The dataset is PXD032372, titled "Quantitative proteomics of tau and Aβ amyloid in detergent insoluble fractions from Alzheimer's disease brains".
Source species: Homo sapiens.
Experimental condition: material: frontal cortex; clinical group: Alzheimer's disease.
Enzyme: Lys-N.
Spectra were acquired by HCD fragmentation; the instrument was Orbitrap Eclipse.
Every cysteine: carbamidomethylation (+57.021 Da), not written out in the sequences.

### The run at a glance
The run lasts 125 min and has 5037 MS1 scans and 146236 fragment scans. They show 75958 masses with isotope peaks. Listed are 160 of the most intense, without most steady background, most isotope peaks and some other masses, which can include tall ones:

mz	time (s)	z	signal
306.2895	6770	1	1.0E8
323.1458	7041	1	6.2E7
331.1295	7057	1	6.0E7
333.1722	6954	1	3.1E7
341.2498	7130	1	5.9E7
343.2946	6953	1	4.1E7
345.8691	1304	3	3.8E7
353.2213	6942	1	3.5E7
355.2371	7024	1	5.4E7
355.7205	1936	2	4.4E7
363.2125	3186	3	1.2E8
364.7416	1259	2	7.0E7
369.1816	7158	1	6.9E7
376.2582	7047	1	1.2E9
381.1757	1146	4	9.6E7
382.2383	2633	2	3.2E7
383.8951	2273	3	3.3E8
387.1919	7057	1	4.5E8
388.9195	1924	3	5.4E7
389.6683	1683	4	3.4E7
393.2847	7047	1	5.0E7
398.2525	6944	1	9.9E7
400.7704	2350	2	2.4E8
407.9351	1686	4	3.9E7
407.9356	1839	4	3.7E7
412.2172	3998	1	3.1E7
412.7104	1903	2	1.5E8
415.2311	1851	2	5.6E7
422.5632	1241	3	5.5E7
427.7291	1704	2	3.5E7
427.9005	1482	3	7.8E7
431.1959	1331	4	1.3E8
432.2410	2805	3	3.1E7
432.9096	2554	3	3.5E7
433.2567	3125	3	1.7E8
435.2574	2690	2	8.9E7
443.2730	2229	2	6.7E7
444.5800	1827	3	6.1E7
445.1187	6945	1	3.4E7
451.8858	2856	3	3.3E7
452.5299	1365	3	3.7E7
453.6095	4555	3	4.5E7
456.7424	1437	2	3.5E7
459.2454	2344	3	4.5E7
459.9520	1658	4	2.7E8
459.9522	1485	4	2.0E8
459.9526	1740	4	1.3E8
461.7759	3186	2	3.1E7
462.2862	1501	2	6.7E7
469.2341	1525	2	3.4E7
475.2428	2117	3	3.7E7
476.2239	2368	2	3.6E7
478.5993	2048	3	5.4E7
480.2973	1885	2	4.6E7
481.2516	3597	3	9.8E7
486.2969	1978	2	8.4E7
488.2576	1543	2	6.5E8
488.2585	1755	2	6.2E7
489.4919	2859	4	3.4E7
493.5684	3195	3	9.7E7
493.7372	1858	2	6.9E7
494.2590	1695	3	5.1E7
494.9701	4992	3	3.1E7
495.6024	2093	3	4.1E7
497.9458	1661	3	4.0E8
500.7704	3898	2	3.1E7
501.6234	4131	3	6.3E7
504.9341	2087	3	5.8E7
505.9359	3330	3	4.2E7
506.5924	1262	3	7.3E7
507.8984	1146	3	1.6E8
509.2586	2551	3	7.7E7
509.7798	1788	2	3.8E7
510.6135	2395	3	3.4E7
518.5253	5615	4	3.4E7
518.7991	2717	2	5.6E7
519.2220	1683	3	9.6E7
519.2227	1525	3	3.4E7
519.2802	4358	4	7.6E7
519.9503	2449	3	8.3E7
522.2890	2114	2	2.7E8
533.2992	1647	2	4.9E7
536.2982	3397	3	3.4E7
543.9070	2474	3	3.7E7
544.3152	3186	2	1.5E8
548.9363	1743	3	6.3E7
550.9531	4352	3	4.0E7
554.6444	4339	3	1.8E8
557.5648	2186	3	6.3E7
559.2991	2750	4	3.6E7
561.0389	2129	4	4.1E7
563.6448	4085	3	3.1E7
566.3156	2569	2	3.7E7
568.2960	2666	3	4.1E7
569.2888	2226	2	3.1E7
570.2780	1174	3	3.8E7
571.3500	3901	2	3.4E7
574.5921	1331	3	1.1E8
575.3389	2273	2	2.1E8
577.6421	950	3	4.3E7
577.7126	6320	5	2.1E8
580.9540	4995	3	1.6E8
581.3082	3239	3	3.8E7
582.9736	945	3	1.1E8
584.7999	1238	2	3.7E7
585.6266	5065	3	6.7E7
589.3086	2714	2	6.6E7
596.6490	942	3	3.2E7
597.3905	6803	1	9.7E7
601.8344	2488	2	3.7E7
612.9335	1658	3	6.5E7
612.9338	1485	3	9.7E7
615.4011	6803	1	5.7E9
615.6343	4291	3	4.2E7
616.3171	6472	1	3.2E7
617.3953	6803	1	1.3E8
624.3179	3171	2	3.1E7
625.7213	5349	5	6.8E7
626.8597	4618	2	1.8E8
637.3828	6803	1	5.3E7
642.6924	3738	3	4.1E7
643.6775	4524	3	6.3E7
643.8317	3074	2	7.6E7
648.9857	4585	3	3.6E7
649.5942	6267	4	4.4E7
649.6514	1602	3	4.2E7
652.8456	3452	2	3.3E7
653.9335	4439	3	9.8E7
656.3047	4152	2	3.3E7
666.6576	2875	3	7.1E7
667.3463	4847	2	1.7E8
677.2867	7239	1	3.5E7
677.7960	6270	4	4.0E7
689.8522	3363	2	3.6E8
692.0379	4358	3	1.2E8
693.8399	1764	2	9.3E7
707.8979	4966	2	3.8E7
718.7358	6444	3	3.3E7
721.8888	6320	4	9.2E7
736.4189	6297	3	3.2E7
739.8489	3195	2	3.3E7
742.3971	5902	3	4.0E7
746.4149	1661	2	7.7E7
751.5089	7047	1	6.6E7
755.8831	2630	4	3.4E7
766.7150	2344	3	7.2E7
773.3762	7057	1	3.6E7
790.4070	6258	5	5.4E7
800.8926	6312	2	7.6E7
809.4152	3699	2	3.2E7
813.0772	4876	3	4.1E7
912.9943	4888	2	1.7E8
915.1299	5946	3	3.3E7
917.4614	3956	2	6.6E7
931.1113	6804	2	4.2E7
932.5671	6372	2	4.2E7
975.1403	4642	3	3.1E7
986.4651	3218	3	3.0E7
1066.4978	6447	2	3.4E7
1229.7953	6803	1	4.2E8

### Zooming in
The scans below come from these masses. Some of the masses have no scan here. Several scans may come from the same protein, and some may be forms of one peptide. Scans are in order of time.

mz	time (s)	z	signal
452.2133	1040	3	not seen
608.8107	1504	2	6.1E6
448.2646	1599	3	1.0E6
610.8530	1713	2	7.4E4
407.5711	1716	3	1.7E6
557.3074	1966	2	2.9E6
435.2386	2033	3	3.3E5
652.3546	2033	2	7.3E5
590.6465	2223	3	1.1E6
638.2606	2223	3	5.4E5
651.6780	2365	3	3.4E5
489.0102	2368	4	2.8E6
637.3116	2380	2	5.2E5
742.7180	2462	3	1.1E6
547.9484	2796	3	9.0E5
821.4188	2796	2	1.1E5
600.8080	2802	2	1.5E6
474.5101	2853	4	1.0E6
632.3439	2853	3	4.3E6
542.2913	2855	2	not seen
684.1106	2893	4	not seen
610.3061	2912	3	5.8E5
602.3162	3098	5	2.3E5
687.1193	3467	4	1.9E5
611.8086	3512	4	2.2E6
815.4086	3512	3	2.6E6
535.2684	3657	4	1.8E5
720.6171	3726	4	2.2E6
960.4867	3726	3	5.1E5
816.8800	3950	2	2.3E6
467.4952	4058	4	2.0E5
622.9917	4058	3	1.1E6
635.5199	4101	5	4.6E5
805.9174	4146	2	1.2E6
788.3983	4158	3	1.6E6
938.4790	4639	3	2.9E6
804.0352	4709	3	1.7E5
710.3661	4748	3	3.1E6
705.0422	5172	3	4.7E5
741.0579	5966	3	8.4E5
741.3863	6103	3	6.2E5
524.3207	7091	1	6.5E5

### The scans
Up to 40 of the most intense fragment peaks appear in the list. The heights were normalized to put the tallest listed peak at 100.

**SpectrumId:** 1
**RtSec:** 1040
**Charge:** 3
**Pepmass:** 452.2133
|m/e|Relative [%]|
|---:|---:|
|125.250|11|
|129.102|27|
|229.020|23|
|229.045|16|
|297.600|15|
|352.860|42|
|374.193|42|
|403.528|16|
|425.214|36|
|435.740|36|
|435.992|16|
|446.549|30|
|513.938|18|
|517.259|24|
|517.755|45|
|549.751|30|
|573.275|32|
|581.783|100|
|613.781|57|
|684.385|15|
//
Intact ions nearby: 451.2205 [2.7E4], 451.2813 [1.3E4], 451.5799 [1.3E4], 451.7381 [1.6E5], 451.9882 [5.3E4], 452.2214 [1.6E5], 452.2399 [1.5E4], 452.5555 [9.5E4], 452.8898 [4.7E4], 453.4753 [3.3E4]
Labelled peaks: none
Sequence: unidentified

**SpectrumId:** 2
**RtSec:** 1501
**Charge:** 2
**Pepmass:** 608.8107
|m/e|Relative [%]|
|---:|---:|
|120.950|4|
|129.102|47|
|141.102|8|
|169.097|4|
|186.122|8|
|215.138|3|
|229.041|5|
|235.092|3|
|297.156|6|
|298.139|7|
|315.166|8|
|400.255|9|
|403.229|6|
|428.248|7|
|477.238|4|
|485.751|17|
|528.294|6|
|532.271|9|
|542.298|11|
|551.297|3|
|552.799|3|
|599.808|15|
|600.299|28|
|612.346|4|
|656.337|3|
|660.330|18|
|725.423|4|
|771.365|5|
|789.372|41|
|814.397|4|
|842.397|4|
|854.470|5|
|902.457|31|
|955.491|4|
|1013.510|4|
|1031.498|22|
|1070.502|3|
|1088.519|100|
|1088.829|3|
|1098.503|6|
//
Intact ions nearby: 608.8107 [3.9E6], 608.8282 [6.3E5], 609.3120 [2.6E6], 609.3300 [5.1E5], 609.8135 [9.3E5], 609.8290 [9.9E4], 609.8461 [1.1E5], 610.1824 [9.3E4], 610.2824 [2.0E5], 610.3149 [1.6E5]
Labelled peaks: 403.229 y(3), 532.271 y(4), 660.330 y(5), 789.372 y(6), 902.457 y(7), 1031.498 y(8), 1088.519 y(9), 186.122 b(2), 315.166 b(3), 428.248 b(4), 814.397 b(7), 485.751 b(8)++, 542.298 b(9)++, 771.365 y(6)-H2O, 1070.502 y(9)-H2O, 169.097 b(2)-NH3, 297.156 b(3)-H2O, 298.139 b(3)-NH3, 477.238 b(8)-NH3++, 400.255 a(4), 599.808 precursor-H2O++, 600.299 precursor-NH3++
Sequence: KGEIEQERID (prob. 0.60); KGEIEQERLD (prob. 0.40)
From: Plasma membrane calcium-transporting ATPase 2 (ATP2B2, Q01814) (or a close relative)

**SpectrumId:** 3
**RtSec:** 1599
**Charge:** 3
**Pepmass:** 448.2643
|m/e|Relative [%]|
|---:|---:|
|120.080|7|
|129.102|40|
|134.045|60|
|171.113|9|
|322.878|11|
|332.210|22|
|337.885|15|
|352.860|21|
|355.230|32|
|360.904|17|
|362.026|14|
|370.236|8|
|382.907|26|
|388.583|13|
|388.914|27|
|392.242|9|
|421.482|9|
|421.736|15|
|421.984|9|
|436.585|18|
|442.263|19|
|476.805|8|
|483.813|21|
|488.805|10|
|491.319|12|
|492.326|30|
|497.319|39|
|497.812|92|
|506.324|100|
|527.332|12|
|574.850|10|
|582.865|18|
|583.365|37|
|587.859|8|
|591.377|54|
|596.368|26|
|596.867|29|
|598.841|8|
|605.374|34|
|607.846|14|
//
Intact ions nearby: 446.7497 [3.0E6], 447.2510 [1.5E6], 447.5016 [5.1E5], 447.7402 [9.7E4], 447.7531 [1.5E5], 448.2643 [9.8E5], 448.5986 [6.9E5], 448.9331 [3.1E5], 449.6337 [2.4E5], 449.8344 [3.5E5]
Labelled peaks: 134.045 y(1), 607.846 y(11)++, 506.324 b(9)++, 605.374 b(11)++, 598.841 y(11)-H2O++, 497.319 b(9)-H2O++, 497.812 b(9)-NH3++, 596.368 b(11)-H2O++, 596.867 b(11)-NH3++, 442.263 precursor-H2O+++
Sequence: KLRVLARSSPTD (prob. 0.90)
From: Plasma membrane calcium-transporting ATPase 2 (ATP2B2, Q01814) (or a close relative)

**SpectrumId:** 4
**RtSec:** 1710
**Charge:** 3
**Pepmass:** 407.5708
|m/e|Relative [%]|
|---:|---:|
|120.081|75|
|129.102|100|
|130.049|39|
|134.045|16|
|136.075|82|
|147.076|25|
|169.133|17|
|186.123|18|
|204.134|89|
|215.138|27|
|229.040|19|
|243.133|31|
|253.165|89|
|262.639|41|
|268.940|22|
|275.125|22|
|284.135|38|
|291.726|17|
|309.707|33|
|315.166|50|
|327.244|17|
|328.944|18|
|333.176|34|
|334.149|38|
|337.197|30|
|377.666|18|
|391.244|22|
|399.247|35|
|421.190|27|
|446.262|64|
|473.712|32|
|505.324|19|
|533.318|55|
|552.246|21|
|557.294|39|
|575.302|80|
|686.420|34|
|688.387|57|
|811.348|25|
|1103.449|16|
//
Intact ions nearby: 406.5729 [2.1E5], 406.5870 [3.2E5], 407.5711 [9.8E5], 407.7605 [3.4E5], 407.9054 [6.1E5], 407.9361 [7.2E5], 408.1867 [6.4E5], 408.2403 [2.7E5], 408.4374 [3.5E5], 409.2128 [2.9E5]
Labelled peaks: 204.134 y(2), 333.176 y(3), 446.262 y(4), 575.302 y(5), 688.387 y(6), 337.197 b(3), 533.318 b(5), 129.102 y(1)-H2O, 186.123 y(2)-H2O, 315.166 y(3)-H2O, 557.294 y(5)-H2O, 505.324 a(5)
Sequence: KHAPVLELEGK (prob. 0.99)
From: Adenylyl cyclase-associated protein 2 (CAP2, P40123)

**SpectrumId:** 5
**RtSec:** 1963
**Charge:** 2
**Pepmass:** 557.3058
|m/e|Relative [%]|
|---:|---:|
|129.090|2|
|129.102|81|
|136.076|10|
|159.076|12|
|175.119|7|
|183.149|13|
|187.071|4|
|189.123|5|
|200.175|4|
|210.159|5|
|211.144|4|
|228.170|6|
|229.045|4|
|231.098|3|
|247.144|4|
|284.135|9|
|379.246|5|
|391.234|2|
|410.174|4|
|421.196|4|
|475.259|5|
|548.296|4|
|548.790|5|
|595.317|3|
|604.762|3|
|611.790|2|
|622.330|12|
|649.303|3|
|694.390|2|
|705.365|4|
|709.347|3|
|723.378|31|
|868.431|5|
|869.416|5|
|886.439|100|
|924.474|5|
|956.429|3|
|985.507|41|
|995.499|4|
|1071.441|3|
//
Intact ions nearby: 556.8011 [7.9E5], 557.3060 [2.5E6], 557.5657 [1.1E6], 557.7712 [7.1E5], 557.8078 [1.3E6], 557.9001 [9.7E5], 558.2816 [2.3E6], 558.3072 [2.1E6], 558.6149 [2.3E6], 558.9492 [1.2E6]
Labelled peaks: 175.119 y(1), 475.259 y(4), 622.330 y(5), 723.378 y(6), 886.439 y(7), 985.507 y(8), 228.170 b(2), 391.234 b(3), 705.365 y(6)-H2O, 868.431 y(7)-H2O, 869.416 y(7)-NH3, 210.159 b(2)-H2O, 211.144 b(2)-NH3, 200.175 a(2), 548.296 precursor-H2O++, 548.790 precursor-NH3++, 136.076 immonium Y
Sequence: KVYTFNSVR (prob. 0.99)
From: Plasma membrane calcium-transporting ATPase 2 (ATP2B2, Q01814) (or a close relative)

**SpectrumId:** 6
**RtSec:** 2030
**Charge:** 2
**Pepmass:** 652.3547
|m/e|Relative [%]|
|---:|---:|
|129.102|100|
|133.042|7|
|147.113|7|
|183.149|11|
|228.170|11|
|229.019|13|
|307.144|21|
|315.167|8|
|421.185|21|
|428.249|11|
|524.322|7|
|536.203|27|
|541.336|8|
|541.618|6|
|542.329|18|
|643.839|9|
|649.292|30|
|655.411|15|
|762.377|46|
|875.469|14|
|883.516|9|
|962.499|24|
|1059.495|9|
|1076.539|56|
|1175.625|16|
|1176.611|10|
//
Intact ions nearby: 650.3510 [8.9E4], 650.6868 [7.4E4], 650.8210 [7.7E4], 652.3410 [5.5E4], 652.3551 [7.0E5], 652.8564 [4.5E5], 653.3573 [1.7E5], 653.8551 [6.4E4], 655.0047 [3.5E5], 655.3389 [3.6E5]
Labelled peaks: 147.113 y(1), 307.144 y(2), 421.185 y(3), 536.203 y(4), 649.292 y(5), 762.377 y(6), 875.469 y(7), 962.499 y(8), 1076.539 y(9), 1175.625 y(10), 228.170 b(2), 542.329 b(5), 655.411 b(6), 883.516 b(8), 129.102 y(1)-H2O, 1059.495 y(9)-NH3, 524.322 b(5)-H2O, 643.839 precursor-NH3++, 315.167 NSI internal, 428.249 NSII internal, 133.042 immonium C(cam)
Sequence: KVNSIIIDNCK (prob. 0.99)
From: Adenylyl cyclase-associated protein 2 (CAP2, P40123)

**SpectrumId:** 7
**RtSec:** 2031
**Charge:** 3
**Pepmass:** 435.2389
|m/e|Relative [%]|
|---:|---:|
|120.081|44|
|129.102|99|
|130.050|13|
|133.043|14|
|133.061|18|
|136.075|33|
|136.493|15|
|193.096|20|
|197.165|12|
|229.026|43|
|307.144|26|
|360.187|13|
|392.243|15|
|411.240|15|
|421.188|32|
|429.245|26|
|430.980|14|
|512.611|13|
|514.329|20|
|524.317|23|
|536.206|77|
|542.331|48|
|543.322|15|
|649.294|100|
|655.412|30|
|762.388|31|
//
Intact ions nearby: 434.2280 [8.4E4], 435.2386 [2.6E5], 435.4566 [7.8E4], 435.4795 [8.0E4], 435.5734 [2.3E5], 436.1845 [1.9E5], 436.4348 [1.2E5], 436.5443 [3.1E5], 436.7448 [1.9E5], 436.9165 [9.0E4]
Same neutral mass as scan 6, in a different charge state and at about the same time. Recurring here: that scan's b(5), b(6), y(2), y(3), y(4), y(5) and y(6).
Labelled peaks: 307.144 y(2), 421.188 y(3), 536.206 y(4), 649.294 y(5), 762.388 y(6), 429.245 b(4), 542.331 b(5), 655.412 b(6), 129.102 y(1)-H2O, 411.240 b(4)-H2O, 524.317 b(5)-H2O, 133.043 immonium C(cam)
Sequence: KVNSIIIDNCK (prob. 0.99)
From: Adenylyl cyclase-associated protein 2 (CAP2, P40123)

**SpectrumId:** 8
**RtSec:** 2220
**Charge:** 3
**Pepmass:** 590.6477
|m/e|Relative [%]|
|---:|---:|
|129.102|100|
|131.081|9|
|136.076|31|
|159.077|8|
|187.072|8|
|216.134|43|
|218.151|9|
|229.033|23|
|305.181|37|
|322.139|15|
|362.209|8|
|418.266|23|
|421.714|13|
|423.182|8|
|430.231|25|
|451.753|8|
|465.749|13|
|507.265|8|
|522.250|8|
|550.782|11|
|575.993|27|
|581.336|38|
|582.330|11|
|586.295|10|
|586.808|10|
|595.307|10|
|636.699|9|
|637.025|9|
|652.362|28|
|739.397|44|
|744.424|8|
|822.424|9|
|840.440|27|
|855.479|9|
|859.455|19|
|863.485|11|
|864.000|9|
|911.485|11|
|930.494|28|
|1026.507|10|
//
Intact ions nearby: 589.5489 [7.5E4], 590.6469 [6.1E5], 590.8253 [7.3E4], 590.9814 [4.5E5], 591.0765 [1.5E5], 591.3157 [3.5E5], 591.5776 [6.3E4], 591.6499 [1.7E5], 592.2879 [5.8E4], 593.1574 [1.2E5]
Labelled peaks: 218.151 y(2), 305.181 y(3), 418.266 y(4), 581.336 y(5), 652.362 y(6), 739.397 y(7), 840.440 y(8), 911.485 y(9), 1026.507 y(10), 129.102 b(2)++, 744.424 b(7), 859.455 b(8), 430.231 b(8)++, 930.494 b(9), 465.749 b(9)++, 595.307 b(12)++, 822.424 y(8)-H2O, 421.714 b(8)-NH3++, 507.265 b(10)-H2O++, 550.782 b(11)-H2O++, 586.295 b(12)-H2O++, 131.081 SA-CO internal, 159.077 SA internal, 187.072 DA internal, 216.134 SK internal, 322.139 SAY internal, 136.076 immonium Y
Sequence: KKGLSTEDATSAYISKA (prob. 0.99)
From: Acyl-CoA-binding domain-containing protein 7 (ACBD7, Q8N6N7)

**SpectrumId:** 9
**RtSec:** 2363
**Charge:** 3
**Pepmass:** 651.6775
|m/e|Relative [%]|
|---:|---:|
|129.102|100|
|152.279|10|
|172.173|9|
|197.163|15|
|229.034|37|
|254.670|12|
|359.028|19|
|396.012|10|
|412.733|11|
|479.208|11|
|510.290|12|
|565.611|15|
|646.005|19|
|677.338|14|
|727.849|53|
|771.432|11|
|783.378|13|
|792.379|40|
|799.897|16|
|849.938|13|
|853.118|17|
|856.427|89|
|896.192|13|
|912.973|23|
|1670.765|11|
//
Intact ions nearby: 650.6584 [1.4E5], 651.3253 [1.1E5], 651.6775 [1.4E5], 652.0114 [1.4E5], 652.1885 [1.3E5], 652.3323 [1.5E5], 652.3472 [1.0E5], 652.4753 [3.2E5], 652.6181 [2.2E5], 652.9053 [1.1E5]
Labelled peaks: 677.338 y(11)++, 727.849 y(12)++, 792.379 y(13)++, 856.427 y(14)++, 912.973 y(15)++, 771.432 y(6)-NH3, 783.378 y(13)-H2O++, 646.005 precursor-NH3+++
Sequence: KIKETYGDTEAICRRL (prob. 0.90)
From: Plasma membrane calcium-transporting ATPase 2 (ATP2B2, Q01814)

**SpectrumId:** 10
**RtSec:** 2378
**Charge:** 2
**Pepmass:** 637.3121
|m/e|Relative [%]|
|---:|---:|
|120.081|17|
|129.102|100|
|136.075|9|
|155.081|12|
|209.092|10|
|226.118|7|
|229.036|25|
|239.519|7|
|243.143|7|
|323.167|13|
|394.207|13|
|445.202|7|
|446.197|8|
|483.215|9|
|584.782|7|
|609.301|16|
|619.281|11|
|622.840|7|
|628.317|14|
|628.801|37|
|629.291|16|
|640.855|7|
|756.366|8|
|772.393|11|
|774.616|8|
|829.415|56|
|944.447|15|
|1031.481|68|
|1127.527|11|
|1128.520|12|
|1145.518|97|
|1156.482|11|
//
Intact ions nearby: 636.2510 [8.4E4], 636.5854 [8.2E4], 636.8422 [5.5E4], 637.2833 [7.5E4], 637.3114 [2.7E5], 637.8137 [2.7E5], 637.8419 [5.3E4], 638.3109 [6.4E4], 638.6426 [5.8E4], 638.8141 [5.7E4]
Labelled peaks: 772.393 y(6), 829.415 y(7), 944.447 y(8), 1031.481 y(9), 1145.518 y(10), 243.143 b(2), 445.202 b(4), 584.782 b(10)++, 1127.527 y(10)-H2O, 226.118 b(2)-NH3, 446.197 b(8)-NH3++, 628.801 precursor-NH3++, 120.081 immonium F, 136.075 immonium Y
Sequence: KNSDGSYRIFS (prob. 0.99)
From: Plasma membrane calcium-transporting ATPase 1 (ATP2B1, P20020)

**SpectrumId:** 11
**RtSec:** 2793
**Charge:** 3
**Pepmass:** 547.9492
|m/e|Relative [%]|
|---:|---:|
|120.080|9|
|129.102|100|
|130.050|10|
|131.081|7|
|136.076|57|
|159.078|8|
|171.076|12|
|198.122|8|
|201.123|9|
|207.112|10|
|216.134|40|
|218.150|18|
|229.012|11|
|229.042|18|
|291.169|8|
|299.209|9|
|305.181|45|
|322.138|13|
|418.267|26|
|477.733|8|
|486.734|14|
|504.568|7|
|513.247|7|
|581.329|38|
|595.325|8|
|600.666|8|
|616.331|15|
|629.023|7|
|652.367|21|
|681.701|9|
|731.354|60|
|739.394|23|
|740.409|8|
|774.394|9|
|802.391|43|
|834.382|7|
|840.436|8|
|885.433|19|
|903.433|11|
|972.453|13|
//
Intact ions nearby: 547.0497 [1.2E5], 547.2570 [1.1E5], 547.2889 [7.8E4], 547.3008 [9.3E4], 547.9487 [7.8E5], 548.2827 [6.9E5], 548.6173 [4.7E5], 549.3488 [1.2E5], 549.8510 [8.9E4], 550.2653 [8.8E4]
Relative to scan 8, this peptide measures about 128.10 Da lighter. Recurring here: that scan's y(2), y(3), y(4), y(5), y(6), y(7) and y(8). Moved by the same mass: scan 8's b(7) to 616.331 (b(6) here), b(8) to 731.354 (b(7) here), b(9) to 802.391 (b(8) here).
Labelled peaks: 218.150 y(2), 305.181 y(3), 418.267 y(4), 581.329 y(5), 291.169 y(5)++, 652.367 y(6), 739.394 y(7), 840.436 y(8), 299.209 b(3), 616.331 b(6), 731.354 b(7), 802.391 b(8), 903.433 b(9), 201.123 y(2)-NH3, 885.433 b(9)-H2O, 972.453 b(10)-H2O, 486.734 b(10)-H2O++, 774.394 a(8), 131.081 SA-CO internal, 159.078 SA internal, 198.122 SK-H2O internal, 216.134 SK internal, 322.138 SAY internal, 136.076 immonium Y
Sequence: KGLSTEDATSAYISKA (prob. 0.99)
From: Acyl-CoA-binding domain-containing protein 7 (ACBD7, Q8N6N7)

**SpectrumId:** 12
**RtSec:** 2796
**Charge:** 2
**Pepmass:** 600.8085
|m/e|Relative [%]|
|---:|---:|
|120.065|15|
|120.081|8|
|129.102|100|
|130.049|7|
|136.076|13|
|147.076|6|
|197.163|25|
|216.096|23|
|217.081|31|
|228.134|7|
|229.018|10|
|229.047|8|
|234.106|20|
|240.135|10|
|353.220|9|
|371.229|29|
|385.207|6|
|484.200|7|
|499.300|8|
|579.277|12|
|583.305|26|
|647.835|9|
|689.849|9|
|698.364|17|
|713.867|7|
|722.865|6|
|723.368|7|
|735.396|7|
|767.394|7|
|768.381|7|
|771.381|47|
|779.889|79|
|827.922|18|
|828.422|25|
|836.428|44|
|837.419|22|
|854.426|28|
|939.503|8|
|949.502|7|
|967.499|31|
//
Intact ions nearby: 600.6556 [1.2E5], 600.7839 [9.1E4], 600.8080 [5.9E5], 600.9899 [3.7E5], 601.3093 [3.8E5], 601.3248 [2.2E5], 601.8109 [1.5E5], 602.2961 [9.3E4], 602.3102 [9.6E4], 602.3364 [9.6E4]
Labelled peaks: 120.065 y(1), 234.106 y(2), 371.229 b(3), 583.305 b(5), 767.394 b(7), 854.426 b(8), 967.499 b(9), 216.096 y(2)-H2O, 217.081 y(2)-NH3, 240.135 b(2)-H2O, 353.220 b(3)-H2O, 949.502 b(9)-H2O, 385.207 PSSI internal, 484.200 PDPSS internal
Sequence: KEIPDPSSINT (prob. 0.99)
From: Plasma membrane calcium-transporting ATPase 2 (ATP2B2, Q01814)

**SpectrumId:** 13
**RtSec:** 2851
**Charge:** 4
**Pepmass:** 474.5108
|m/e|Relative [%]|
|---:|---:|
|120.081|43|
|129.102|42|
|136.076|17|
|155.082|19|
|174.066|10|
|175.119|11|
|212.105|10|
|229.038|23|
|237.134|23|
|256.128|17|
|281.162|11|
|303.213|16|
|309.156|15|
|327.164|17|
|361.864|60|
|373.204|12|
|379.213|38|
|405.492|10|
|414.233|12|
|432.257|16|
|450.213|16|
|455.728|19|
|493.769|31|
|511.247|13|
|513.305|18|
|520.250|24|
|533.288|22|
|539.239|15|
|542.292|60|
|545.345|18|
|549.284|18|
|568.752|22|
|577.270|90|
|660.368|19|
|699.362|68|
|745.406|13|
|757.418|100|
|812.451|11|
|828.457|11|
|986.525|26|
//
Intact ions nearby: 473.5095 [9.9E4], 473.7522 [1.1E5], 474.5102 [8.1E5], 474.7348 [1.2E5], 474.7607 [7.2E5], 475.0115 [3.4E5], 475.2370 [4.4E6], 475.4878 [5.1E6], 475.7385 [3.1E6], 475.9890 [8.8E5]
Labelled peaks: 175.119 y(1), 303.213 y(2), 432.257 y(3), 545.345 y(4), 660.368 y(5), 757.418 y(6), 379.213 y(6)++, 828.457 y(7), 986.525 y(9), 493.769 y(9)++, 542.292 y(10)++, 361.864 y(10)+++, 414.233 b(4), 513.305 b(5), 699.362 b(7), 812.451 b(8), 533.288 y(10)-H2O++, 155.082 PG internal, 256.128 PGT internal, 327.164 PGTA internal
Sequence: KTSPVEGLPGTAPDLEKR (prob. 0.99)
From: Plasma membrane calcium-transporting ATPase 2 (ATP2B2, Q01814)

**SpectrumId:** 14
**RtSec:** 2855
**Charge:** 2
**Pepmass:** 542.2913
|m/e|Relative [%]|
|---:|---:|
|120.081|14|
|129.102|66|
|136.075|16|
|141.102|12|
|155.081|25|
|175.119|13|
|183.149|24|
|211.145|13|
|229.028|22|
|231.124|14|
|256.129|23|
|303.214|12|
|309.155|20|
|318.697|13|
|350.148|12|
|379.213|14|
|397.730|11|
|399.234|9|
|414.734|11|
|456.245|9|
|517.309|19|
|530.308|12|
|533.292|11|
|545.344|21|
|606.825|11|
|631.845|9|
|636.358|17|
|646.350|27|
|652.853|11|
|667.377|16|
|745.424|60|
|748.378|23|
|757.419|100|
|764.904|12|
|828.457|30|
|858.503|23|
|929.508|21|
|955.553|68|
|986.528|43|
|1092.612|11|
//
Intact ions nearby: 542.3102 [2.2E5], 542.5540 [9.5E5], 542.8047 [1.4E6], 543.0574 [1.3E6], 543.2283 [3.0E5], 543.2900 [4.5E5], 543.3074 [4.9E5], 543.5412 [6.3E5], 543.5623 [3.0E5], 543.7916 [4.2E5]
Against scan 13, this peptide measures about 811.45 Da lighter. The peaks in common include that scan's y(1), y(2), y(4), y(6), y(6)++, y(7) and y(9).
Labelled peaks: 175.119 y(1), 303.214 y(2), 545.344 y(4), 757.419 y(6), 379.213 y(6)++, 828.457 y(7), 414.734 y(7)++, 929.508 y(8), 986.528 y(9), 155.081 b(2), 256.129 b(3), 309.155 b(4)-H2O, 533.292 precursor-H2O++
Sequence: PGTAPDLEKR (prob. 0.99)
From: Plasma membrane calcium-transporting ATPase 2 (ATP2B2, Q01814)

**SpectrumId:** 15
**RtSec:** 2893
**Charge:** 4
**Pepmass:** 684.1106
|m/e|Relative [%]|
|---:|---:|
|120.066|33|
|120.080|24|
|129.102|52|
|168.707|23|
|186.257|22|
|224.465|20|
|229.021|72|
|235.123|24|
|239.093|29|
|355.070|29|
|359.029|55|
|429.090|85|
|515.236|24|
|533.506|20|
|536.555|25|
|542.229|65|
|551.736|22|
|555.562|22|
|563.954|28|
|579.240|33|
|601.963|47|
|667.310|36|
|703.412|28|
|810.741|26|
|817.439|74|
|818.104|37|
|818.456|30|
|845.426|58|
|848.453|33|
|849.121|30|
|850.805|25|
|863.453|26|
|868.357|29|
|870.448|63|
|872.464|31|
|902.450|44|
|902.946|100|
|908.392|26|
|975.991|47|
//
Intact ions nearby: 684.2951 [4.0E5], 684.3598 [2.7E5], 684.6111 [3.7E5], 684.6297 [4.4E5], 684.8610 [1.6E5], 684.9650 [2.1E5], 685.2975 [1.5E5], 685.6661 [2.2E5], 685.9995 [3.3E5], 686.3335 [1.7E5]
Labelled peaks: 120.066 y(1), 703.412 y(7), 817.439 y(8), 845.426 b(15)++, 563.954 b(15)+++, 902.450 b(16)++, 601.963 b(16)+++, 810.741 b(22)+++, 848.453 b(23)+++
Sequence: KCQRAGITVRM[Oxidation]VTGDNINTARAIAT (prob. 0.90)
From: Plasma membrane calcium-transporting ATPase 1 (ATP2B1, P20020)

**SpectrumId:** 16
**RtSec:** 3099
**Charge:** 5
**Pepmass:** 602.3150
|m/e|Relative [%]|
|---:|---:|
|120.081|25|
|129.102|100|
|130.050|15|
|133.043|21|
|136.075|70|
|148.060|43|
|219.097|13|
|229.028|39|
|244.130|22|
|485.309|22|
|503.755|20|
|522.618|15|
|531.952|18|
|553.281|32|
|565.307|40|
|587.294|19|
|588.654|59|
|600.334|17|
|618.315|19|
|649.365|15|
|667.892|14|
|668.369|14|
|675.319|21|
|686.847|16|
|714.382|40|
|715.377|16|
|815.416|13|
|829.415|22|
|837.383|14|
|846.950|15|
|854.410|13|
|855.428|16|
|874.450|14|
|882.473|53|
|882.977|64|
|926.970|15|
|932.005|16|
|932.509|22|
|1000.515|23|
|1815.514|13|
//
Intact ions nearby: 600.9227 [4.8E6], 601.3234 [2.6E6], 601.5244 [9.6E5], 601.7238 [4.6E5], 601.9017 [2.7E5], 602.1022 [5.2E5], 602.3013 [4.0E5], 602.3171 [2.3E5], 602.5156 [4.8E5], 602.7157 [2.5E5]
Labelled peaks: 485.309 y(5), 600.334 y(6), 714.382 y(7), 815.416 y(8), 531.952 b(14)+++, 846.950 b(15)++, 882.473 b(16)++, 588.654 b(16)+++, 932.005 b(17)++, 129.102 y(1)-H2O, 855.428 y(9)-NH3, 882.977 b(16)++ M+1, 932.509 b(17)++ M+1
Sequence: KGIIDSTHTEQRQVVAVTGDGTNDGPALK (prob. 0.90)
From: Plasma membrane calcium-transporting ATPase 2 (ATP2B2, Q01814)

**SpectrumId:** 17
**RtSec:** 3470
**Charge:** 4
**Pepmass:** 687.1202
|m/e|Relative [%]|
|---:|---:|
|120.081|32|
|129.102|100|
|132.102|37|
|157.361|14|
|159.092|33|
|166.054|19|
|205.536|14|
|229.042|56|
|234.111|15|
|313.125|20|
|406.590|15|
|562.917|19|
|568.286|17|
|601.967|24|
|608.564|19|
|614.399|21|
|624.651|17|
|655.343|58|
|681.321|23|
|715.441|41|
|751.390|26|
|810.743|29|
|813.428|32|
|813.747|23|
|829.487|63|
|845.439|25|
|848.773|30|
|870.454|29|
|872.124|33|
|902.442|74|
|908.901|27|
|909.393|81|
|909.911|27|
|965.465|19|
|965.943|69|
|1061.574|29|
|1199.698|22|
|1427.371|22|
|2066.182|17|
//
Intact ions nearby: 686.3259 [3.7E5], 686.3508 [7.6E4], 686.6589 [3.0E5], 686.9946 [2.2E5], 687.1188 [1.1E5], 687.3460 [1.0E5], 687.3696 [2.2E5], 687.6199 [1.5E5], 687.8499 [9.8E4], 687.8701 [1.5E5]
Labelled peaks: 132.102 y(1), 614.399 y(6), 715.441 y(7), 829.487 y(8), 845.439 b(15)++, 902.442 b(16)++, 601.967 b(16)+++, 810.743 b(22)+++, 872.124 b(24)+++
Sequence: KCQRAGITVRM[Oxidation]VTGDNINTARAIAI (prob. 0.90)
From: Plasma membrane calcium-transporting ATPase 2 (ATP2B2, Q01814)

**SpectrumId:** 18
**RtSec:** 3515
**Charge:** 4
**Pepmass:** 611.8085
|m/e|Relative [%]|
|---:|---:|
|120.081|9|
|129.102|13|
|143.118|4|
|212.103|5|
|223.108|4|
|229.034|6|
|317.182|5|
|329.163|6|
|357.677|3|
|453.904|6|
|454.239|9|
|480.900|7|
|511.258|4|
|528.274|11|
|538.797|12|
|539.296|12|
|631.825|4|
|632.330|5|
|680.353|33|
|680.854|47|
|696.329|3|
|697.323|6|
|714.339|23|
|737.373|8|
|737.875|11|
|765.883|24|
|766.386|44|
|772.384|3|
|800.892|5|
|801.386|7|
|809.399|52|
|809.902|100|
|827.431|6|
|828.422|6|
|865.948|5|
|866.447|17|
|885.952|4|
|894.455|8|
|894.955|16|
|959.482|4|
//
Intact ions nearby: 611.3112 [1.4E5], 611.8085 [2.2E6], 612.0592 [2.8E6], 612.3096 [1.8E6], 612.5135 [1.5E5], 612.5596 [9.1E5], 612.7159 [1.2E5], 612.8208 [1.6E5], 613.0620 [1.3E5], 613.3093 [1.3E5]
Labelled peaks: 223.108 y(2), 538.797 y(9)++, 631.825 y(11)++, 680.353 y(12)++, 453.904 y(12)+++, 737.373 y(13)++, 765.883 y(14)++, 809.399 y(15)++, 865.948 y(16)++, 894.455 y(17)++, 317.182 b(3), 528.274 b(5), 329.163 b(6)++, 714.339 b(7), 357.677 b(7)++, 827.431 b(8), 800.892 y(15)-NH3++, 885.952 y(17)-NH3++, 511.258 b(5)-NH3, 696.329 b(7)-H2O, 697.323 b(7)-NH3, 212.103 PN internal, 120.081 immonium F, 454.239 y(12)+++ M+1, 539.296 y(9)++ M+1, 632.330 y(11)++ M+1, 680.854 y(12)++ M+1, 737.875 y(13)++ M+1, 766.386 y(14)++ M+1, 809.902 y(15)++ M+1, 894.955 y(17)++ M+1
Sequence: KTSPNEGLSGNPADLERREAVFG (prob. 0.99)
From: Plasma membrane calcium-transporting ATPase 1 (ATP2B1, P20020)

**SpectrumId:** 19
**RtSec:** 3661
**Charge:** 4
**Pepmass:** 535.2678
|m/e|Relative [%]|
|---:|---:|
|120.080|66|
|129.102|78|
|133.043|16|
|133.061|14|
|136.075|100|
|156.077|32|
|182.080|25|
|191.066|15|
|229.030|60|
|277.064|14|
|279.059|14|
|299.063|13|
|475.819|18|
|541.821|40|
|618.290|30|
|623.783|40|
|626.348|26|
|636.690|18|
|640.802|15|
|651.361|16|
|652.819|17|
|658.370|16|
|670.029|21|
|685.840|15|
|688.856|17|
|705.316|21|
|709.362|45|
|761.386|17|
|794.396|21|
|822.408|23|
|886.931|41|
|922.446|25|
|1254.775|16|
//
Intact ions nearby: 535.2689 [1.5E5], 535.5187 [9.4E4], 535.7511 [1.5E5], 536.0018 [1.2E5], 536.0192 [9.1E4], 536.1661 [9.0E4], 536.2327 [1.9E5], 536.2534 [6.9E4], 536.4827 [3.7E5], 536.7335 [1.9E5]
Labelled peaks: 182.080 y(1), 652.819 b(10)++, 709.362 b(11)++, 822.408 b(13)++, 886.931 b(14)++, 922.446 b(15)++, 136.075 immonium Y
Sequence: KRDYQDVRNEIPEEALY (prob. 0.90)
From: Plasma membrane calcium-transporting ATPase 1 (ATP2B1, P20020)

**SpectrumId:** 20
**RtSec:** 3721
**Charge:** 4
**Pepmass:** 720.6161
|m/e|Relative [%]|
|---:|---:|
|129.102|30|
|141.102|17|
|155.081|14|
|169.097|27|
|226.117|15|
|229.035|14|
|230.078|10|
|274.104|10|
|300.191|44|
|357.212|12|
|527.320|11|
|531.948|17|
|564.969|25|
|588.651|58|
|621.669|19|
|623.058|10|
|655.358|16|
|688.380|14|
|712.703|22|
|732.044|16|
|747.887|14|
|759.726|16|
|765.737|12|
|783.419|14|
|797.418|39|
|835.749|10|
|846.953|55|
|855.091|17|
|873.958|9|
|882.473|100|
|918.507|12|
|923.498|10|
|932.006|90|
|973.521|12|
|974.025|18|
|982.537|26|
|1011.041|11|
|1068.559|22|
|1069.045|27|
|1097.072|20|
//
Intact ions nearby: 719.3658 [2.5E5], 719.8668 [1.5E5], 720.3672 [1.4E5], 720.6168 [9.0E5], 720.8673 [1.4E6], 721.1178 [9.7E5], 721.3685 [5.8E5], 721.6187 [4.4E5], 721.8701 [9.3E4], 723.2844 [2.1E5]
Against scan 16, the neutral mass is about 128.10 Da lighter. The peaks in common include scan 16's b(14)+++, b(15)++, b(16)++, b(16)+++ and b(17)++. Moved by the same mass: that scan's y(5) to 357.212 (y(4) here).
Labelled peaks: 300.191 y(3), 357.212 y(4), 527.320 b(5), 747.887 b(13)++, 797.418 b(14)++, 531.948 b(14)+++, 846.953 b(15)++, 564.969 b(15)+++, 882.473 b(16)++, 588.651 b(16)+++, 932.006 b(17)++, 621.669 b(17)+++, 982.537 b(18)++, 655.358 b(18)+++, 1011.041 b(19)++, 1068.559 b(20)++, 712.703 b(20)+++, 1097.072 b(21)++, 169.097 b(2)-NH3, 141.102 b(3)-H2O++, 873.958 b(16)-NH3++, 923.498 b(17)-NH3++, 973.521 b(18)-H2O++, 974.025 b(18)-NH3++, 155.081 GP internal, 226.117 GPA internal, 230.078 ND internal, 274.104 TGD internal
Sequence: KGIIDSTHTEQRQVVAVTGDGTNDGPAL (prob. 0.90)
From: Plasma membrane calcium-transporting ATPase 2 (ATP2B2, Q01814)

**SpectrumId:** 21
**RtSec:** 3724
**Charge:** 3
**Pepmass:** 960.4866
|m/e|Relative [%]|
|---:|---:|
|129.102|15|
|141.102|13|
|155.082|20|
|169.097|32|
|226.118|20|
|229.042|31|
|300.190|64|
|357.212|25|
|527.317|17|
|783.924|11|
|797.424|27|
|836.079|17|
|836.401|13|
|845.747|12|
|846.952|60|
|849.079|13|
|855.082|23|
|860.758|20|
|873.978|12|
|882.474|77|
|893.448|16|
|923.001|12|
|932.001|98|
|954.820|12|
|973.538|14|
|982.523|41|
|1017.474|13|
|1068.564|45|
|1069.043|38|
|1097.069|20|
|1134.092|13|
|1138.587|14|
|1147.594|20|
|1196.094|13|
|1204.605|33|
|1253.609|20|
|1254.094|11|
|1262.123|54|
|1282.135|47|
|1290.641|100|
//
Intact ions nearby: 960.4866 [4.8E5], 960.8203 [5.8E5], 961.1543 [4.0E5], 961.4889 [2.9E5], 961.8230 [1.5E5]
Same neutral mass as scan 20, in a different charge state and at about the same time. The peaks in common include that scan's b(15)++, b(16)++, b(17)++, b(18)++, b(20)++, b(21)++, y(3) and y(4).
Labelled peaks: 300.190 y(3), 357.212 y(4), 527.317 b(5), 797.424 b(14)++, 846.952 b(15)++, 882.474 b(16)++, 932.001 b(17)++, 982.523 b(18)++, 1068.564 b(20)++, 1097.069 b(21)++, 1147.594 b(22)++, 1204.605 b(23)++, 1262.123 b(24)++, 1290.641 b(25)++, 169.097 b(2)-NH3, 141.102 b(3)-H2O++, 873.978 b(16)-NH3++, 923.001 b(17)-H2O++, 973.538 b(18)-H2O++, 1138.587 b(22)-H2O++, 1196.094 b(23)-NH3++, 1253.609 b(24)-NH3++, 1282.135 b(25)-NH3++, 954.820 precursor-NH3+++, 155.082 GP internal, 226.118 GPA internal
Sequence: KGIIDSTHTEQRQVVAVTGDGTNDGPAL (prob. 0.90)
From: Plasma membrane calcium-transporting ATPase 2 (ATP2B2, Q01814)

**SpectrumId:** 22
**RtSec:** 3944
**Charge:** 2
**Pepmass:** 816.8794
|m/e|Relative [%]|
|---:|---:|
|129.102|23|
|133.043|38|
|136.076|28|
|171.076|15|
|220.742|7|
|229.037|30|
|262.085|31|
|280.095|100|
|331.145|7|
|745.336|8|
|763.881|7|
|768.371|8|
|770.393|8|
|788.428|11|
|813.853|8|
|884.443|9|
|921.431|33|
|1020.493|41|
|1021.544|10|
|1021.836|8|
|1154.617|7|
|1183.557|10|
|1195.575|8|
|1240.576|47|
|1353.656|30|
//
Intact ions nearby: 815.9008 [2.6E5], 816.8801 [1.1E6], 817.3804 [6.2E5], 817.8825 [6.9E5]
Labelled peaks: 280.095 y(2), 921.431 b(8), 1020.493 b(9), 1183.557 b(10), 1240.576 b(11), 1353.656 b(12), 262.085 y(2)-H2O, 133.043 immonium C(cam), 136.076 immonium Y
Sequence: KIQESYGDVYGICT (prob. 0.90)
From: Plasma membrane calcium-transporting ATPase 1 (ATP2B1, P20020)

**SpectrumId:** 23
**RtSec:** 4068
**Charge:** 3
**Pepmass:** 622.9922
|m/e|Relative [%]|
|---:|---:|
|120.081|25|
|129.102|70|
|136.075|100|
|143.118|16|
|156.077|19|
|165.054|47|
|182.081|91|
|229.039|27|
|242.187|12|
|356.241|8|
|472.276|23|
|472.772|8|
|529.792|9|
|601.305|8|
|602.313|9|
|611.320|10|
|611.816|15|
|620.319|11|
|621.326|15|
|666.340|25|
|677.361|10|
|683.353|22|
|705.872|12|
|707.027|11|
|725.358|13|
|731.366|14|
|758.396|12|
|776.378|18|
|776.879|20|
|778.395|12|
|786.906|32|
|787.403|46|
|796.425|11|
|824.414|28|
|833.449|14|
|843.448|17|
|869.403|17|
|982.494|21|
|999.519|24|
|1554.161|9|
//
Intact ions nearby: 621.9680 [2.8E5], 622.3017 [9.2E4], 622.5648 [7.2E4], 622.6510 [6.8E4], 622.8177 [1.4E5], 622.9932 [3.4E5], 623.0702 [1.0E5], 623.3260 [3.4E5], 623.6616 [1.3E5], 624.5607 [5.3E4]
Labelled peaks: 182.081 y(1), 356.241 b(3), 683.353 b(6), 869.403 b(8), 982.494 b(9), 620.319 b(11)++, 758.396 b(13)++, 786.906 b(14)++, 843.448 b(15)++, 611.320 b(11)-H2O++, 778.395 b(14)-NH3++, 242.187 LK internal, 136.075 immonium Y, 611.816 b(11)-H2O++ M+1, 787.403 b(14)++ M+1
Sequence: KARPDDGELKELYGLY (prob. 0.99)
From: Acyl-CoA-binding domain-containing protein 7 (ACBD7, Q8N6N7)

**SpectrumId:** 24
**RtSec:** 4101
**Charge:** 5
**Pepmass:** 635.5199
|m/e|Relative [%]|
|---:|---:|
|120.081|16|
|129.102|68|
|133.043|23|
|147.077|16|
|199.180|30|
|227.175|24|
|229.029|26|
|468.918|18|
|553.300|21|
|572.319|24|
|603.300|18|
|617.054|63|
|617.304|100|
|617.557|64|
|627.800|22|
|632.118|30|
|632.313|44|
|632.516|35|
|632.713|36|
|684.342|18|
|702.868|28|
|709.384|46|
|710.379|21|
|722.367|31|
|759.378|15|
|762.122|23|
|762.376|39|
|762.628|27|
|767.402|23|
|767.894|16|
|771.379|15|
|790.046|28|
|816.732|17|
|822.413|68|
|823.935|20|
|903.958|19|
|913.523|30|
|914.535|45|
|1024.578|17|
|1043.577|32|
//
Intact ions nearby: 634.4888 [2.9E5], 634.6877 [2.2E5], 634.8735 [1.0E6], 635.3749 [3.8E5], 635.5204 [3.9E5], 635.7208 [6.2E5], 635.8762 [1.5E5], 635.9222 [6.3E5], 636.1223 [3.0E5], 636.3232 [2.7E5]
Labelled peaks: 702.868 y(11)++, 468.918 y(11)+++, 767.402 y(12)++, 823.935 y(13)++, 903.958 y(14)++, 790.046 y(19)+++, 822.413 y(20)+++, 572.319 b(5), 709.384 b(6), 627.800 b(11)++, 684.342 b(12)++, 632.118 precursor-NH3^5, 120.081 immonium F, 133.043 immonium C(cam), 632.313 precursor-NH3^5 M+1, 632.516 precursor-NH3^5 M+2, 632.713 precursor-NH3^5 M+3
Sequence: KCGILHPGEDFLCLEGKDFNRRIRNE (prob. 0.90)
From: Plasma membrane calcium-transporting ATPase 1 (ATP2B1, P20020)

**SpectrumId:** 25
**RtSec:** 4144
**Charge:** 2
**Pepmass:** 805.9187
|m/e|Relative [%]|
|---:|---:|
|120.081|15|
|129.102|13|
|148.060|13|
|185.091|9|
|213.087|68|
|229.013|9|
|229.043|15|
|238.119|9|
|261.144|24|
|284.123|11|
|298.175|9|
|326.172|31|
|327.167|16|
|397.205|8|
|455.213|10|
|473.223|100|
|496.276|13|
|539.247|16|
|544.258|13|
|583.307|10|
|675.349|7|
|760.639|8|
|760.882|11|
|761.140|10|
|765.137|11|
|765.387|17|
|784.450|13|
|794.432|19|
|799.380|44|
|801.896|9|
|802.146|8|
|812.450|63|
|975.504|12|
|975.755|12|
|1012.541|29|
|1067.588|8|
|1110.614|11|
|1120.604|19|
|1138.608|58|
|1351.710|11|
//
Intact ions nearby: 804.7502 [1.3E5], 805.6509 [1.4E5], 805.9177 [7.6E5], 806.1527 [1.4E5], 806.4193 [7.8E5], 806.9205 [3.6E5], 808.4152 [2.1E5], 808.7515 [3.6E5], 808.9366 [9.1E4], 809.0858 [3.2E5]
Compared with scan 13, this peptide measures about 284.19 Da lighter. The peaks in common include scan 13's b(8). Moved by the same mass: scan 13's y(6) to 473.223 (y(4) here), y(7) to 544.258 (y(5) here).
Labelled peaks: 148.060 y(1), 261.144 y(2), 473.223 y(4), 544.258 y(5), 799.380 y(8), 812.450 b(8), 1138.608 b(12), 455.213 y(4)-H2O, 397.205 b(4)-NH3, 496.276 b(5)-NH3, 794.432 b(8)-H2O, 1120.604 b(12)-H2O, 784.450 a(8), 1110.614 a(12), 185.091 SP internal, 213.087 PD internal, 284.123 APD internal, 326.172 PVE internal, 327.167 PGTA internal, 539.247 PGTAPD internal
Sequence: KTSPVEGLPGTAPDLE (prob. 0.90)
From: Plasma membrane calcium-transporting ATPase 2 (ATP2B2, Q01814)

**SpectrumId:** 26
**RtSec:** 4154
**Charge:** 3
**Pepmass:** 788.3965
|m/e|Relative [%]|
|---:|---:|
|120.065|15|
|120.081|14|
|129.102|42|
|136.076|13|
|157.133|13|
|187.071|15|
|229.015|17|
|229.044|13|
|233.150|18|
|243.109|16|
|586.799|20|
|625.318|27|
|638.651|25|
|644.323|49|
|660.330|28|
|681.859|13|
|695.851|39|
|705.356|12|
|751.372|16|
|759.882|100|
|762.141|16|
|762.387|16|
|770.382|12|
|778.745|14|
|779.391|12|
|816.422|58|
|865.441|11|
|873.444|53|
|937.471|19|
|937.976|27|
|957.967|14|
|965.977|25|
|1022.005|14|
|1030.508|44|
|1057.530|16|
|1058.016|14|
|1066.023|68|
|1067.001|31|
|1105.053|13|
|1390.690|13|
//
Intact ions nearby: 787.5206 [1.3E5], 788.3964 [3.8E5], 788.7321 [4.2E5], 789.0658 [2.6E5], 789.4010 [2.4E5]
Labelled peaks: 120.065 y(1), 233.150 y(2), 586.799 b(11)++, 660.330 b(12)++, 1390.690 b(13), 695.851 b(13)++, 759.882 b(14)++, 816.422 b(15)++, 873.444 b(16)++, 937.471 b(17)++, 965.977 b(18)++, 1030.508 b(19)++, 1066.023 b(20)++, 751.372 b(14)-NH3++, 187.071 GE internal, 243.109 NQ internal, 120.081 immonium F, 937.976 b(17)++ M+1
Sequence: KEESSPSRSALFAQLNQGEAIT (prob. 0.99)
From: Adenylyl cyclase-associated protein 2 (CAP2, P40123)

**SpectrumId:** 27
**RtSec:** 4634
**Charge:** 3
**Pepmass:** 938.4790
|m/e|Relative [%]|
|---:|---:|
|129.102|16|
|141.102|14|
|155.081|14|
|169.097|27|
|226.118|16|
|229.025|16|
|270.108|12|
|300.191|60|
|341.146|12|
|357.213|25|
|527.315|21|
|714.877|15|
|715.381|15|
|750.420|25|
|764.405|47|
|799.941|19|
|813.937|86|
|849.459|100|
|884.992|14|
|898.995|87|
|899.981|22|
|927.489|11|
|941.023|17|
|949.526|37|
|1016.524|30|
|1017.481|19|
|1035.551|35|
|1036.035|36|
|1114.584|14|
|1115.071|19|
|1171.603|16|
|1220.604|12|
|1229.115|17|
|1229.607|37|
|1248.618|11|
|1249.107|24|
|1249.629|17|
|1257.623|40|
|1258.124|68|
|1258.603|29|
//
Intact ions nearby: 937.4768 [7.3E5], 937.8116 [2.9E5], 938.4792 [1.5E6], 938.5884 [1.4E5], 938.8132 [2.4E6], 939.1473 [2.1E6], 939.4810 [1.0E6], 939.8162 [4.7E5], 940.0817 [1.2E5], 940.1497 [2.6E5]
Labelled peaks: 300.191 y(3), 357.213 y(4), 1258.124 y(25)++, 527.315 b(5), 1016.524 b(10), 714.877 b(13)++, 764.405 b(14)++, 813.937 b(15)++, 849.459 b(16)++, 898.995 b(17)++, 949.526 b(18)++, 1035.551 b(20)++, 1114.584 b(22)++, 1171.603 b(23)++, 1229.115 b(24)++, 1257.623 b(25)++, 169.097 b(2)-NH3, 141.102 b(3)-H2O++, 941.023 b(18)-NH3++, 1220.604 b(24)-NH3++, 1248.618 b(25)-H2O++, 1249.107 b(25)-NH3++, 155.081 GP internal, 226.118 GPA internal, 270.108 DGP internal, 341.146 DGPA internal, 715.381 b(13)++ M+1, 1229.607 b(24)++ M+1
Sequence: KGIIDSTVSDQRQVVAVTGDGTNDGPAL (prob. 0.99)
From: Plasma membrane calcium-transporting ATPase 1 (ATP2B1, P20020)

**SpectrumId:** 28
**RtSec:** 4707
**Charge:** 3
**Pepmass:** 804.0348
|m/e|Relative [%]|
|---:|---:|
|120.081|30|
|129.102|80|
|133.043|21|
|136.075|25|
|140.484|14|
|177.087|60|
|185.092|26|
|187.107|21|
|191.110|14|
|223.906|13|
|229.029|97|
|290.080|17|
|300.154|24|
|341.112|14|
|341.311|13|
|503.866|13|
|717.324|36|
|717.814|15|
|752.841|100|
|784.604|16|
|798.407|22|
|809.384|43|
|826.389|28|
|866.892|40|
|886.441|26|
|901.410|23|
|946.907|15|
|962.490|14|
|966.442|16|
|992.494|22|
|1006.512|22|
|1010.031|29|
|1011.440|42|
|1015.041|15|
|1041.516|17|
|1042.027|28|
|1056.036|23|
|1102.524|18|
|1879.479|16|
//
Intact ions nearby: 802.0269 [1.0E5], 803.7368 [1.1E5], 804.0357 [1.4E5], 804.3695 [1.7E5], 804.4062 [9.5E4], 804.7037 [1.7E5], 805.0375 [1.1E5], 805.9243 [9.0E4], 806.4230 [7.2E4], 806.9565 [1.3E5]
Labelled peaks: 177.087 y(2), 826.389 b(7), 1102.524 b(9), 717.324 b(12)++, 752.841 b(13)++, 809.384 b(14)++, 866.892 b(15)++, 946.907 b(16)++, 1011.440 b(17)++, 300.154 DAL internal, 133.043 immonium C(cam), 136.075 immonium Y
Sequence: KTEGCHIYLSEDALDCEIVSA (prob. 0.90)
From: Adenylyl cyclase-associated protein 2 (CAP2, P40123)

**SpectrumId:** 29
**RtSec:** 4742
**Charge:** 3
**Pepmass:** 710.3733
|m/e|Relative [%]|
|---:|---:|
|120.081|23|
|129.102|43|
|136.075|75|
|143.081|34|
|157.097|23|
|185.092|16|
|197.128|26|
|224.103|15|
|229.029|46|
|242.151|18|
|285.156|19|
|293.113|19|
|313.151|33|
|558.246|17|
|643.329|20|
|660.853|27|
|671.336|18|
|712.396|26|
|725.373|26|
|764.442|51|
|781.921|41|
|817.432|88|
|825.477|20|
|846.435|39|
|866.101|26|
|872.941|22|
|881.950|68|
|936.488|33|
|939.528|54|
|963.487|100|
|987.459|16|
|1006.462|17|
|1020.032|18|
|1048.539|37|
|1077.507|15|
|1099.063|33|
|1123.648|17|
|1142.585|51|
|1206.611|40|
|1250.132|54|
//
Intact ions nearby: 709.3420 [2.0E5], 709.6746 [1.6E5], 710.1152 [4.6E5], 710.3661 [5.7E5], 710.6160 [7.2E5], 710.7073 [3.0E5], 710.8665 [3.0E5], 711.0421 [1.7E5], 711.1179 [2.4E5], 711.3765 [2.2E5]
Labelled peaks: 846.435 y(8), 1006.462 y(9), 1077.507 y(10), 712.396 b(7), 825.477 b(8), 939.528 b(9), 1123.648 b(11), 963.487 b(18)++, 120.081 b(2)-H2O++
Sequence: KQAIVGDINIACPGM[Oxidation]LDLKG (prob. 0.90)
From: Acyl-CoA-binding domain-containing protein 7 (ACBD7, Q8N6N7)

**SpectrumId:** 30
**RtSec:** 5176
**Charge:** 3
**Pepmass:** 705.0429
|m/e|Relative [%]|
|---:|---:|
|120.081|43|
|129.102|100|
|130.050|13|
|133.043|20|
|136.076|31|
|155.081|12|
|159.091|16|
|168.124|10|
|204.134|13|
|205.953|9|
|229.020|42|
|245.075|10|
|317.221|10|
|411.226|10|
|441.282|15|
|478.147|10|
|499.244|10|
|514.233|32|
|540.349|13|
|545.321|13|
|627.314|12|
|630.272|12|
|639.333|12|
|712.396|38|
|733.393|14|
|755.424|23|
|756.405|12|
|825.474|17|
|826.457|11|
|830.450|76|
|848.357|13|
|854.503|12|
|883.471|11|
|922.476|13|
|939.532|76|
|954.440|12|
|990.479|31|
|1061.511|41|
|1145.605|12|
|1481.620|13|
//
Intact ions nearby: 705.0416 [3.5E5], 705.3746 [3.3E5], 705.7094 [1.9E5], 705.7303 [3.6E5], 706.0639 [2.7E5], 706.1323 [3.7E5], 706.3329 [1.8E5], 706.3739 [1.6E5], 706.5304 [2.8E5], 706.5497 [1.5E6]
Compared with scan 29, this peptide measures about 15.99 Da lighter. Shared peaks include that scan's b(7), b(8) and b(9). Moved by the same mass: that scan's y(8) to 830.450, y(9) to 990.479, y(10) to 1061.511.
Labelled peaks: 204.134 y(2), 317.221 y(3), 545.321 y(5), 733.393 y(7), 830.450 y(8), 990.479 y(9), 1061.511 y(10), 441.282 b(4), 540.349 b(5), 712.396 b(7), 825.474 b(8), 939.532 b(9), 120.081 b(2)-H2O++, 155.081 PG internal, 514.233 PGMLD internal, 627.314 PGMLDL internal, 133.043 immonium C(cam)
Sequence: KQAIVGDINIACPGMLDLKG (prob. 0.99)
From: Acyl-CoA-binding domain-containing protein 7 (ACBD7, Q8N6N7)

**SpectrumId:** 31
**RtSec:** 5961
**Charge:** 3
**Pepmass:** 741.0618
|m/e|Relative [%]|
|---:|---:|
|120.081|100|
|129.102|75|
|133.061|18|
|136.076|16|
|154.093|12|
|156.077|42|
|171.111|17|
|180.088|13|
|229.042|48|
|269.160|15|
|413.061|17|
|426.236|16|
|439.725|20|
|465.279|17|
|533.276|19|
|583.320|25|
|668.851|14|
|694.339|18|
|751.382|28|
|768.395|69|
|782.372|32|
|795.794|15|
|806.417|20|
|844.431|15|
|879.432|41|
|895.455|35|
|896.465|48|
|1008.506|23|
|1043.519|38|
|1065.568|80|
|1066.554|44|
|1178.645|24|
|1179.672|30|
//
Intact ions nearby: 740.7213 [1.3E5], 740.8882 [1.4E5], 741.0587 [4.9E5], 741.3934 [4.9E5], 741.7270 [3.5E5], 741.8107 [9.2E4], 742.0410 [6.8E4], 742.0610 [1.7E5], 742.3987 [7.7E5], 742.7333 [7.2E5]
Labelled peaks: 156.077 y(1), 269.160 y(2), 583.320 y(5), 768.395 y(7), 896.465 y(8), 1043.519 y(9), 426.236 b(4), 782.372 b(8), 895.455 b(9), 1065.568 b(11), 533.276 b(11)++, 1178.645 b(12), 694.339 y(6)-NH3, 751.382 y(7)-NH3, 879.432 y(8)-NH3, 439.725 b(9)-NH3++, 120.081 immonium F
Sequence: KEPAPDSGLLGLFQGQNSLLH (prob. 0.90)
From: Isochorismatase domain-containing protein 2 (ISOC2, Q96AB3)

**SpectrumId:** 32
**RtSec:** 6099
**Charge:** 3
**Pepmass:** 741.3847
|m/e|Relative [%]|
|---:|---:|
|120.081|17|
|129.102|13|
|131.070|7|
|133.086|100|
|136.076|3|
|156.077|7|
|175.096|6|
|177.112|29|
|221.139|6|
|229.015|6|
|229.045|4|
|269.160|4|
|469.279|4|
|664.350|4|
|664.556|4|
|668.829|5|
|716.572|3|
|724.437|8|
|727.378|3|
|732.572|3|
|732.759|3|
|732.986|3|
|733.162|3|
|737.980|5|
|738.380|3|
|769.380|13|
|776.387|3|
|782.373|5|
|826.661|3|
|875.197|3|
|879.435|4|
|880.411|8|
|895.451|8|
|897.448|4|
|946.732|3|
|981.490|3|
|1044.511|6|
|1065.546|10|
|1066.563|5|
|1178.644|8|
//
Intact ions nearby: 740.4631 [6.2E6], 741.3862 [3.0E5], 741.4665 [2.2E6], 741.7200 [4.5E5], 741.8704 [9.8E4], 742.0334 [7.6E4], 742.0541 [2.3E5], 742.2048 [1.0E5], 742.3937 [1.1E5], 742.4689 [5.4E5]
Against scan 31, the neutral mass is about 0.97 Da heavier. Recurring here: that scan's b(8), b(9), b(11), b(12), y(1) and y(2). Shifted by that mass: that scan's y(7) to 769.380, y(8) to 897.448, y(9) to 1044.511.
Labelled peaks: 156.077 y(1), 269.160 y(2), 469.279 y(4), 769.380 y(7), 897.448 y(8), 1044.511 y(9), 664.350 y(12)++, 782.373 b(8), 895.451 b(9), 1065.546 b(11), 1178.644 b(12), 727.378 b(14)++, 879.435 y(8)-H2O, 880.411 y(8)-NH3, 120.081 immonium F
Sequence: KEPAPDSGLLGLFQGQN[Deamidated]SLLH (prob. 0.70); KEPAPDSGLLGLFQGQ[Deamidated]NSLLH (prob. 0.20)
From: Isochorismatase domain-containing protein 2 (ISOC2, Q96AB3)

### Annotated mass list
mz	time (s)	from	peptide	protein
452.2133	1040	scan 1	unknown	-
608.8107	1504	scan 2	KGEIEQERID (I or L uncertain)	ATP2B2 (or a close relative)
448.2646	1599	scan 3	KLRVLARSSPTD	ATP2B2 (or a close relative)
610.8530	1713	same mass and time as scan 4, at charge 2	KHAPVLELEGK	CAP2
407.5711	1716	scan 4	KHAPVLELEGK	CAP2
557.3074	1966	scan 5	KVYTFNSVR	ATP2B2 (or a close relative)
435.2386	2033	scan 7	KVNSIIIDNCK	CAP2
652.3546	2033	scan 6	KVNSIIIDNCK	CAP2
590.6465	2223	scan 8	KKGLSTEDATSAYISKA	ACBD7
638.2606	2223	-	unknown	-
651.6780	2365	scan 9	KIKETYGDTEAICRRL	ATP2B2
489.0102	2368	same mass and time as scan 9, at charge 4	KIKETYGDTEAICRRL	ATP2B2
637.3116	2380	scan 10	KNSDGSYRIFS	ATP2B1
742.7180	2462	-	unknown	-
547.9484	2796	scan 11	KGLSTEDATSAYISKA	ACBD7
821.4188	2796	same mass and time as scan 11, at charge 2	KGLSTEDATSAYISKA	ACBD7
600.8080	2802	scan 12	KEIPDPSSINT	ATP2B2
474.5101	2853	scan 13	KTSPVEGLPGTAPDLEKR	ATP2B2
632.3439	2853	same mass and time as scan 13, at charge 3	KTSPVEGLPGTAPDLEKR	ATP2B2
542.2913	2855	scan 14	PGTAPDLEKR	ATP2B2
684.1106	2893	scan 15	KCQRAGITVRM[Oxidation]VTGDNINTARAIAT	ATP2B1
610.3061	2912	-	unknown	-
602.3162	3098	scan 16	KGIIDSTHTEQRQVVAVTGDGTNDGPALK	ATP2B2
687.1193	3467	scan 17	KCQRAGITVRM[Oxidation]VTGDNINTARAIAI	ATP2B2
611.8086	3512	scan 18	KTSPNEGLSGNPADLERREAVFG	ATP2B1
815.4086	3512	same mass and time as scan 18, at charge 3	KTSPNEGLSGNPADLERREAVFG	ATP2B1
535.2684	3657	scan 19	KRDYQDVRNEIPEEALY	ATP2B1
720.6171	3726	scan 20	KGIIDSTHTEQRQVVAVTGDGTNDGPAL	ATP2B2
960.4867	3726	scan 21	KGIIDSTHTEQRQVVAVTGDGTNDGPAL	ATP2B2
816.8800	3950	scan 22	KIQESYGDVYGICT	ATP2B1
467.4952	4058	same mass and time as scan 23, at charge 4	KARPDDGELKELYGLY	ACBD7
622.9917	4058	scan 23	KARPDDGELKELYGLY	ACBD7
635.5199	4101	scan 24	KCGILHPGEDFLCLEGKDFNRRIRNE	ATP2B1
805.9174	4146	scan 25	KTSPVEGLPGTAPDLE	ATP2B2
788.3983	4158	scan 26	KEESSPSRSALFAQLNQGEAIT	CAP2
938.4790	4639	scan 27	KGIIDSTVSDQRQVVAVTGDGTNDGPAL	ATP2B1
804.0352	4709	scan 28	KTEGCHIYLSEDALDCEIVSA	CAP2
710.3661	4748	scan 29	KQAIVGDINIACPGM[Oxidation]LDLKG	ACBD7
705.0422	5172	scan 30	KQAIVGDINIACPGMLDLKG	ACBD7
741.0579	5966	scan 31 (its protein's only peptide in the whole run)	KEPAPDSGLLGLFQGQNSLLH	ISOC2 (rests on one peptide)
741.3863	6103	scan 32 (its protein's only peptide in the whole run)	KEPAPDSGLLGLFQGQN[Deamidated]SLLH (site uncertain)	ISOC2 (rests on one peptide)
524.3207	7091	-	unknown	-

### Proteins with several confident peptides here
- Scans 2, 3, 5, 9, 12, 13, 14, 16, 17, 20, 21 and 25: 11 peptides of Plasma membrane calcium-transporting ATPase 2 (ATP2B2, Q01814). These scans cover residues 45-78, 522-532, 598-606, 719-743, 770-779, 784-795 and 801-829 of its 1243 residues. 3 of the peptides could also come from a close relative.
- Scans 4, 6, 7, 26 and 28: 4 peptides of Adenylyl cyclase-associated protein 2 (CAP2, P40123). These scans cover residues 253-274, 320-330, 369-379 and 415-435 of its 477 residues.
- Scans 8, 11, 23, 29 and 30: 4 peptides of Acyl-CoA-binding domain-containing protein 7 (ACBD7, Q8N6N7). These scans cover residues 18-53 and 63-79 of its 88 residues.
- Scans 10, 15, 18, 19, 22, 24 and 27: 7 peptides of Plasma membrane calcium-transporting ATPase 1 (ATP2B1, P20020). These scans cover residues 48-61, 64-86, 557-573, 590-600, 696-746 and 778-805 of its 1220 residues.